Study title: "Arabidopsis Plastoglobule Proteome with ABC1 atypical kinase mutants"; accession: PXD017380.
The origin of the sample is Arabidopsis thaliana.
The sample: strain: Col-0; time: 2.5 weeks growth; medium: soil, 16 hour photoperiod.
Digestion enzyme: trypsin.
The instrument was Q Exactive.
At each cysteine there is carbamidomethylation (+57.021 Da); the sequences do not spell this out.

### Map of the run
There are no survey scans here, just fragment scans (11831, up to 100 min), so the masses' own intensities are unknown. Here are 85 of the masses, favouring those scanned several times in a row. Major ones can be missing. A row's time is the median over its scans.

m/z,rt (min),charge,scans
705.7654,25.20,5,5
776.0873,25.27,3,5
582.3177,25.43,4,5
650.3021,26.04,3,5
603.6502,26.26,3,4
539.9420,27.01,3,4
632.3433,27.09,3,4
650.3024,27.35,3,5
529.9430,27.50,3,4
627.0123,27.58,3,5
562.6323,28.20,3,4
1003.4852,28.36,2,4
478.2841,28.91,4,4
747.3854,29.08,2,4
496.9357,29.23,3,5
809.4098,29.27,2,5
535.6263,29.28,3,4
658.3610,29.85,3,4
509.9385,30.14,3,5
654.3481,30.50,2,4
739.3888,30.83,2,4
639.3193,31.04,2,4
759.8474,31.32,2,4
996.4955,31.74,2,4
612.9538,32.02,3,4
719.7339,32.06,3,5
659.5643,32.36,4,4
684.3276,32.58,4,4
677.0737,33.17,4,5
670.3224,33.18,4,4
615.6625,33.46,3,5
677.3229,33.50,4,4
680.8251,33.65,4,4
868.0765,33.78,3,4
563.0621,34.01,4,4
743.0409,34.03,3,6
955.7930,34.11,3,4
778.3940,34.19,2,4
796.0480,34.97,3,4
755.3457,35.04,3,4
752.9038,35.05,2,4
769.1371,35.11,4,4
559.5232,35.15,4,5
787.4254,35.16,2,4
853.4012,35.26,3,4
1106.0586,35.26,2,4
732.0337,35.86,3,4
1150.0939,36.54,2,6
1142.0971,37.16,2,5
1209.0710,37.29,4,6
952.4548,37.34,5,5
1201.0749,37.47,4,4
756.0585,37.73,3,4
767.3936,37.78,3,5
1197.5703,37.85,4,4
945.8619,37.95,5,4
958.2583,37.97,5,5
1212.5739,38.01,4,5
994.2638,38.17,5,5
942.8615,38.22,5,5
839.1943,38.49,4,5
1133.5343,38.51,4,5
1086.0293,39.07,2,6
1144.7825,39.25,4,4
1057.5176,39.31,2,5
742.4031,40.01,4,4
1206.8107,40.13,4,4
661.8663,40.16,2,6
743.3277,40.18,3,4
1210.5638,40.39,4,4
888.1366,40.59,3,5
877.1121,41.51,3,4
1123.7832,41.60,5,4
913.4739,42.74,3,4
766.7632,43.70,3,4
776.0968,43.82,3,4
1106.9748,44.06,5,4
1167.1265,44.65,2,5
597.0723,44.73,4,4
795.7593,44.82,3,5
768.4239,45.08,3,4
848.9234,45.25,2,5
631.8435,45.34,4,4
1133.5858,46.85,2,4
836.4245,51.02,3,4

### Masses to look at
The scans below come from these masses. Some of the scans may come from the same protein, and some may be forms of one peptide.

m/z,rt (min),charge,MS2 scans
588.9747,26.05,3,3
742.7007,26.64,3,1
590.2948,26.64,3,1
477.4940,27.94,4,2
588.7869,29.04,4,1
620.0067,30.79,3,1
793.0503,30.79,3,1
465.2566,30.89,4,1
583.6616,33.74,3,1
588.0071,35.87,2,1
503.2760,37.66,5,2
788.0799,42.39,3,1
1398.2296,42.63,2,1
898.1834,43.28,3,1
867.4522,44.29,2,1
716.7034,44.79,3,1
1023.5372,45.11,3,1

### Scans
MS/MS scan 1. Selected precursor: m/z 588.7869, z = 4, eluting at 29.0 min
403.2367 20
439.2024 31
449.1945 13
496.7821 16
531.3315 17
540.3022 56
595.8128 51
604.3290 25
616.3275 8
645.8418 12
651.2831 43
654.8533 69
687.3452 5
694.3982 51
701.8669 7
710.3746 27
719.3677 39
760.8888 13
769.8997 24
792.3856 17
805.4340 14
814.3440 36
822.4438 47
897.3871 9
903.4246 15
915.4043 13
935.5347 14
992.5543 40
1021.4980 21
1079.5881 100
Ions assigned: 403.2367 [y3]; 531.3315 [y4]; 694.3982 [y5]; 822.4438 [y6]; 935.5347 [y7]; 992.5543 [y8]; 496.7821 [y8++]; 1079.5881 [y9]; 540.3022 [y9++]; 604.3290 [y10++]; 654.8533 [y11++]; 719.3677 [y12++]; 769.8997 [y13++]; 439.2024 [b3]; 651.2831 [b5]; 814.3440 [b6]; 915.4043 [b7]; 805.4340 [y6-NH3]; 595.8128 [y10-NH3++]; 645.8418 [y11-H2O++]; 710.3746 [y12-H2O++]; 760.8888 [y13-H2O++]; 897.3871 [b7-H2O]; 449.1945 [b7-H2O++]
Sequences that fit:
1. M[+15.9949]KYPDYTETQSGLQYKDLR - very high, 99%

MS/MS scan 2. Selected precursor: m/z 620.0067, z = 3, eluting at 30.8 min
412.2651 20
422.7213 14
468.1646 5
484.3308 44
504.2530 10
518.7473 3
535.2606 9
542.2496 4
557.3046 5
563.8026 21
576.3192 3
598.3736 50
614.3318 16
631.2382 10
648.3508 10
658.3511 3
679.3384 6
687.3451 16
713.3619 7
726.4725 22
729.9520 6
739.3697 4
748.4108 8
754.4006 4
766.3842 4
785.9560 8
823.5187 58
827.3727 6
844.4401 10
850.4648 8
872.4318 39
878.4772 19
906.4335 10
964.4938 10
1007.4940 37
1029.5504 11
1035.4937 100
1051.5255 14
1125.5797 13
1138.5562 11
Ions assigned: 484.3308 [y4]; 598.3736 [y5]; 726.4725 [y6]; 823.5187 [y7]; 412.2651 [y7++]; 785.9560 [y12++]; 850.4648 [y13++]; 557.3046 [b5]; 872.4318 [b7]; 1035.4937 [b8]; 679.3384 [b11-NH3++]; 844.4401 [a7]; 614.3318 [parent-NH3+++]
Sequences that fit:
1. TGEIREWYPKNPVLR - very high, 99%

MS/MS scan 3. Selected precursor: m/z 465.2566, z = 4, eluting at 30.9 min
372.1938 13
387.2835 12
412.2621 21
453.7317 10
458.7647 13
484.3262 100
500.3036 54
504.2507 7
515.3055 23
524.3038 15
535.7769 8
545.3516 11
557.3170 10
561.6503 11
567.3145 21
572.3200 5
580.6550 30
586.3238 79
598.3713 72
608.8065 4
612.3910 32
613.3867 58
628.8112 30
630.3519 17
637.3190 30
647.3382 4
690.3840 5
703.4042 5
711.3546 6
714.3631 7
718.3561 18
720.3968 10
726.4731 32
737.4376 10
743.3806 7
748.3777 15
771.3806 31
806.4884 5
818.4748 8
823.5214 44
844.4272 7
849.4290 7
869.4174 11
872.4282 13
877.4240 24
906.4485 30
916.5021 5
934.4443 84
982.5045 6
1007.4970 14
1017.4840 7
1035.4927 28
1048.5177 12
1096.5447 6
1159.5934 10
The same neutral mass as scan 2, at another charge and at about the same time. Shared peaks include that scan's b7, b8, y4, y5, y6, y7 and y7++.
Ions assigned: 484.3262 [y4]; 598.3713 [y5]; 726.4731 [y6]; 823.5214 [y7]; 412.2621 [y7++]; 524.3038 [y12+++]; 567.3145 [y13+++]; 586.3238 [y14+++]; 872.4282 [b7]; 1035.4927 [b8]; 806.4884 [y7-NH3]; 720.3968 [y11-H2O++]; 1017.4840 [b8-H2O]; 1007.4970 [a8]
Sequences that fit:
1. TGEIREWYPKNPVLR - very high, 99%

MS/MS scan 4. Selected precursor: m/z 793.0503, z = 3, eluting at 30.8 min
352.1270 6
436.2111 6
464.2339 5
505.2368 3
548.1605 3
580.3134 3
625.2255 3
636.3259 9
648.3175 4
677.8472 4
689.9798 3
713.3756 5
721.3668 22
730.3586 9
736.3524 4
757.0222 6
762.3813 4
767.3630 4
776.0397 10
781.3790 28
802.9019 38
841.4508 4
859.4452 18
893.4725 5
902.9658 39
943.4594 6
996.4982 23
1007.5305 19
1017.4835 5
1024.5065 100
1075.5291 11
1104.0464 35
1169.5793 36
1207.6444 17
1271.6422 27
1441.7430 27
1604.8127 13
Ions assigned: 893.4725 [y7]; 1169.5793 [y9]; 1441.7430 [y12]; 721.3668 [y12++]; 1604.8127 [y13]; 802.9019 [y13++]; 859.4452 [y14++]; 902.9658 [y15++]; 1024.5065 [y18++]
Sequences that fit:
1. GNGTGGESIYGSKFEDENFKLK - high, 90%

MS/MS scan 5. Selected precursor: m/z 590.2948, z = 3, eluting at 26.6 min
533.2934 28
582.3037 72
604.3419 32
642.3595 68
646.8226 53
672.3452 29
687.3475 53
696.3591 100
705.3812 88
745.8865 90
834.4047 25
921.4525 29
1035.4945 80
Ions assigned: 533.2934 [y5]; 604.3419 [y6]; 705.3812 [y7]; 834.4047 [y8]; 921.4525 [y9]; 1035.4945 [y10]; 582.3037 [y11++]; 646.8226 [y12++]; 696.3591 [y13++]; 745.8865 [y14++]; 687.3475 [y13-H2O++]
Sequences that fit:
1. DYVVEKNSETADTLGK - very high, 99%

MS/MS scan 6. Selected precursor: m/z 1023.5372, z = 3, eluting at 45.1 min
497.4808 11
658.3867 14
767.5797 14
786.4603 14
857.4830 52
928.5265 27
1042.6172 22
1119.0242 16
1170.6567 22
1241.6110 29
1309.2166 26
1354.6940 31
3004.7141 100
Ions assigned: 658.3867 [y6]; 786.4603 [y7]; 857.4830 [y8]; 928.5265 [y9]; 1170.6567 [y11]; 1241.6110 [b12]; 1354.6940 [b13]
Sequences that fit:
1. DDSSGNKPDVILIGTGSELEIAAQAAEVLR - low, 60%

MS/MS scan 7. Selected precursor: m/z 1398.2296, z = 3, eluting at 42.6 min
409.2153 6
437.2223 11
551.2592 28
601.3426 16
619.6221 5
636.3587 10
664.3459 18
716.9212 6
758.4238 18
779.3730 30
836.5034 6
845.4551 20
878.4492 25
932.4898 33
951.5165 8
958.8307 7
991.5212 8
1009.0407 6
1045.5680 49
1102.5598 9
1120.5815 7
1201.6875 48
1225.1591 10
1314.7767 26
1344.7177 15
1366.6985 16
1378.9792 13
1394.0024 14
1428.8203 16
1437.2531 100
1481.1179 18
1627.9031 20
Ions assigned: -
Sequences that fit: no peptide assigned

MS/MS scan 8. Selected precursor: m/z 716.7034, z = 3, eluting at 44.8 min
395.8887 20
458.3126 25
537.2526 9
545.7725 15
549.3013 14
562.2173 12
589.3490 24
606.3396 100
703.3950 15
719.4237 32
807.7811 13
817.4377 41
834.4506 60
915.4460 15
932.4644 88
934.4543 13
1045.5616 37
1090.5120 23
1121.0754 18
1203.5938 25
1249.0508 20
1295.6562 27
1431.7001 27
Ions assigned: 458.3126 [y4]; 589.3490 [y5]; 703.3950 [y6]; 817.4377 [y7]; 932.4644 [y8]; 1045.5616 [y9]; 1295.6562 [y11]; 915.4460 [y8-NH3]
Sequences that fit:
1. SVGGLYYLSYLDNNMLLGR - high, 90%

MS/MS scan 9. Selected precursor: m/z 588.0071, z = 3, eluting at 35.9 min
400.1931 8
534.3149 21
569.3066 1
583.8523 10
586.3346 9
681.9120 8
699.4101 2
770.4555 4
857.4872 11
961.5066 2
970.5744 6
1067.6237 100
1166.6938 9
Ions assigned: 586.3346 [y5]; 699.4101 [y6]; 770.4555 [y7]; 857.4872 [y8]; 970.5744 [y9]; 1067.6237 [y10]; 534.3149 [y10++]; 1166.6938 [y11]; 583.8523 [y11++]; 681.9120 [y13++]; 400.1931 [b3]; 569.3066 [y5-NH3]
Sequences that fit:
1. NWVPVVPLSALPKGER - very high, 99%

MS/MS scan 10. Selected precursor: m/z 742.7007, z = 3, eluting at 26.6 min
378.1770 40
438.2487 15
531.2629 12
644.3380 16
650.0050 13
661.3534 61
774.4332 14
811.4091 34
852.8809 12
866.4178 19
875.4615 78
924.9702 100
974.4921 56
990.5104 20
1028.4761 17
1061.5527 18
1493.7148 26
Compared with scan 5, the neutral mass is about 457.22 Da heavier. Shifted by that mass, divided by the ion's charge: scan 5's y5 to 990.5104 (y9 here), y6 to 1061.5527 (y10 here), y13++ to 924.9702 (y17++ here), y14++ to 974.4921 (y18++ here).
Ions assigned: 661.3534 [y6]; 774.4332 [y7]; 438.2487 [y8++]; 990.5104 [y9]; 1061.5527 [y10]; 924.9702 [y17++]; 974.4921 [y18++]; 650.0050 [y18+++]; 866.4178 [y16-H2O++]
Sequences that fit:
1. DYVVEKNSETADTLGKEAEK - high, 90%

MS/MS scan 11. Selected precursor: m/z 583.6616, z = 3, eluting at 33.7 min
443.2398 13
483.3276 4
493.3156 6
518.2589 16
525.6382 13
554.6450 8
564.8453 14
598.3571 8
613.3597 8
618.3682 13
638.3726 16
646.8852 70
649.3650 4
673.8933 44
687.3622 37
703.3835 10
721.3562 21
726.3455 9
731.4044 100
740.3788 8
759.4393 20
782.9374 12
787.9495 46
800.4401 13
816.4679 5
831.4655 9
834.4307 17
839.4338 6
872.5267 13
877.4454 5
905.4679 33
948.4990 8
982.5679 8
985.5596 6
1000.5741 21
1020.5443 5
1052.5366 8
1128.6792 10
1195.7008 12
Ions assigned: 518.2589 [y5]; 759.4393 [y7]; 872.5267 [y8]; 1000.5741 [y9]; 1128.6792 [y10]; 564.8453 [y10++]; 638.3726 [y11++]; 673.8933 [y12++]; 731.4044 [y13++]; 787.9495 [y14++]; 525.6382 [y14+++]; 831.4655 [y15++]; 554.6450 [y15+++]; 877.4454 [b8]; 982.5679 [y9-H2O]; 483.3276 [KQIL internal]
Sequences that fit:
1. SSLDAFKQILKNEGAK - high, 90%

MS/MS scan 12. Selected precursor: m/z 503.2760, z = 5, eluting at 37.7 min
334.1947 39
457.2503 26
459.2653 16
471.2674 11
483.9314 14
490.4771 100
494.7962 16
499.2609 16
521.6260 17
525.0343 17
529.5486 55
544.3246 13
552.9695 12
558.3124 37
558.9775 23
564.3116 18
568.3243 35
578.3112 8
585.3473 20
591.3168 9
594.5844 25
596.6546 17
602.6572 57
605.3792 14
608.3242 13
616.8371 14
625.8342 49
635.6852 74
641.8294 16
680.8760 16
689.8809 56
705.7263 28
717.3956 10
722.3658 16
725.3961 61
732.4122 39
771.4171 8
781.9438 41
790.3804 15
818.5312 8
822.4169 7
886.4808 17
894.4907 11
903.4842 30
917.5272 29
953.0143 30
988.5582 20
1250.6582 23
Ions assigned: -
Sequences that fit: unidentified

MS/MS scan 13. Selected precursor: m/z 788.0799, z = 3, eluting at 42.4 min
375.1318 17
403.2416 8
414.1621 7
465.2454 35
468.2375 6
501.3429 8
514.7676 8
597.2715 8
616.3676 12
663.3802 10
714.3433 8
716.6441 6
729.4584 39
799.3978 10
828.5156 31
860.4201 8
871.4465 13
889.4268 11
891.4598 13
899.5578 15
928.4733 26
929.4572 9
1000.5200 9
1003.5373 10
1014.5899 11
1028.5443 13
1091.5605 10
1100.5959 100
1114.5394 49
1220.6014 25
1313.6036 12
Ions assigned: 501.3429 [y4]; 616.3676 [y5]; 729.4584 [y6]; 828.5156 [y7]; 899.5578 [y8]; 1014.5899 [y9]; 871.4465 [b9]; 928.4733 [b10]; 1114.5394 [b12]
Sequences that fit:
1. SDLGGAKIEGADFSDAVIDLLQK - high, 90%

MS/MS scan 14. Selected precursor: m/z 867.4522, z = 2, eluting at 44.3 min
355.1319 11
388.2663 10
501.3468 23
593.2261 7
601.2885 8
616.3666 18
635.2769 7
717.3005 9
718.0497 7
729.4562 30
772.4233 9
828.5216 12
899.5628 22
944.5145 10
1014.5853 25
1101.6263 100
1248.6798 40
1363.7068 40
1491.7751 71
Compared with scan 13, this peptide measures about 628.33 Da lighter. Shared peaks include that scan's y4, y5, y6, y7, y8 and y9.
Ions assigned: 501.3468 [y4]; 616.3666 [y5]; 729.4562 [y6]; 828.5216 [y7]; 899.5628 [y8]; 1014.5853 [y9]; 1101.6263 [y10]; 1248.6798 [y11]; 1363.7068 [y12]; 1491.7751 [y14]
Sequences that fit:
1. IEGADFSDAVIDLLQK - very high, 99%

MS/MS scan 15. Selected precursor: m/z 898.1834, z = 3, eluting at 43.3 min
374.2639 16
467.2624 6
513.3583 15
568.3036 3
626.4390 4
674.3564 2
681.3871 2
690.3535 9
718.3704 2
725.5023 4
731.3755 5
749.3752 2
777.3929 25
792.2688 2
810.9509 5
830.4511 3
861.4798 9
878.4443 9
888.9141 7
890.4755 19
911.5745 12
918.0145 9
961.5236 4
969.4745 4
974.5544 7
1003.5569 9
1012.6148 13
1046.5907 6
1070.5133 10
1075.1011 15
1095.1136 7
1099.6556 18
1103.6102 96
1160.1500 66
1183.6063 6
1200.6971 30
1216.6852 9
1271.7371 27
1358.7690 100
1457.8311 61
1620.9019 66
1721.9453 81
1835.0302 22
Ions assigned: 513.3583 [y4]; 626.4390 [y5]; 725.5023 [y6]; 911.5745 [y8]; 1012.6148 [y9]; 1099.6556 [y10]; 1200.6971 [y11]; 1271.7371 [y12]; 1358.7690 [y13]; 1457.8311 [y14]; 1620.9019 [y15]; 810.9509 [y15++]; 1721.9453 [y16]; 861.4798 [y16++]; 1835.0302 [y17]; 918.0145 [y17++]; 974.5544 [y18++]; 1046.5907 [y20++]; 1075.1011 [y21++]; 1103.6102 [y22++]; 1160.1500 [y23++]; 1216.6852 [y24++]; 1095.1136 [y22-NH3++]
Sequences that fit:
1. FLILGGGSLLTYVSATSTGEVLPIKR - very high, 99%

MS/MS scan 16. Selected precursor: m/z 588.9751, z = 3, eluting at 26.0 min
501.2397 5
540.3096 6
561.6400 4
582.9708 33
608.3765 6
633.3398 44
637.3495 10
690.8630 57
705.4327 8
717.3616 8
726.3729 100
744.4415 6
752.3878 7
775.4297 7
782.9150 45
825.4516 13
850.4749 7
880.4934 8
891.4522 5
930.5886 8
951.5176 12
Ions assigned: 637.3495 [y5]; 752.3878 [y6]; 880.4934 [y7]; 951.5176 [y8]; 540.3096 [y9++]; 633.3398 [y11++]; 690.8630 [y12++]; 726.3729 [y13++]; 782.9150 [y14++]; 717.3616 [y13-H2O++]; 582.9708 [parent-H2O+++]
Sequences that fit:
1. EALADGEKAKDYVVEK - very high, 99%

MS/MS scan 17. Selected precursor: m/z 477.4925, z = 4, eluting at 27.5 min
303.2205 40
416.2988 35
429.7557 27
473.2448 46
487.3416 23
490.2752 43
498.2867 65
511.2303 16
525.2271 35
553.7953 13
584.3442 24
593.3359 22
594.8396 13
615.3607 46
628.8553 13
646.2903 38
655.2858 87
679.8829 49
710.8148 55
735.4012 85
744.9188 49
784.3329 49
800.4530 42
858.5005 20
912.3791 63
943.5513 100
Ions assigned: 416.2988 [y3]; 487.3416 [y4]; 858.5005 [y7]; 429.7557 [y7++]; 498.2867 [y8++]; 655.2858 [b5]; 784.3329 [b6]; 912.3791 [b7]; 525.2271 [b8++]; 646.2903 [b10++]; 710.8148 [b11++]; 553.7953 [y9-NH3++]
Sequences that fit:
1. YRYGDEQHLEEALKR - very high, 99%

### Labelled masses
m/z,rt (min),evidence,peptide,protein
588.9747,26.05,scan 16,EALADGEKAKDYVVEK,COR15A
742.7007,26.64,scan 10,DYVVEKNSETADTLGKEAEK,COR15A
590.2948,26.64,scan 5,DYVVEKNSETADTLGK,COR15A
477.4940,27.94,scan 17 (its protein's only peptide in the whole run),YRYGDEQHLEEALKR,APE1 (rests on one peptide)
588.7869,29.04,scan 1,M[+15.9949]KYPDYTETQSGLQYKDLR,FKBP19
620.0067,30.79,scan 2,TGEIREWYPKNPVLR,hypothetical protein (A0A654EN28)
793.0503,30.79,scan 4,GNGTGGESIYGSKFEDENFKLK,CYP19-3
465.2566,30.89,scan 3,TGEIREWYPKNPVLR,hypothetical protein (A0A654EN28)
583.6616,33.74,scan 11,SSLDAFKQILKNEGAK,AAC1
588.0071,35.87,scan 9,NWVPVVPLSALPKGER,hypothetical protein (A0A654EN28)
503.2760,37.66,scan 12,not assigned,-
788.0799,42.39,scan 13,SDLGGAKIEGADFSDAVIDLLQK,TL20.3
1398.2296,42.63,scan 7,not assigned,-
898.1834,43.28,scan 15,FLILGGGSLLTYVSATSTGEVLPIKR,PSAH1
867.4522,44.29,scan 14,IEGADFSDAVIDLLQK,TL20.3
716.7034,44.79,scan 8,SVGGLYYLSYLDNNMLLGR,PAP10
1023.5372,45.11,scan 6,DDSSGNKPDVILIGTGSELEIAAQAAEVLR (uncertain),"TKL-1, if the peptide is right"

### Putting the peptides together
- Scans 2, 3 and 9: 2 peptides of hypothetical protein (AN1_LOCUS6189, A0A654EN28). These scans cover residues 80-95 and 155-169 of its 287 residues.
- Scans 5, 10 and 16: 3 peptides of Protein COLD-REGULATED 15A, chloroplastic (COR15A, Q42512). These scans cover residues 78-107 of its 139 residues.
- Scans 13 and 14: 2 peptides of Thylakoid lumenal protein TL20.3, chloroplastic (TL20.3, Q8H1Q1). These scans cover residues 194-216 of its 280 residues.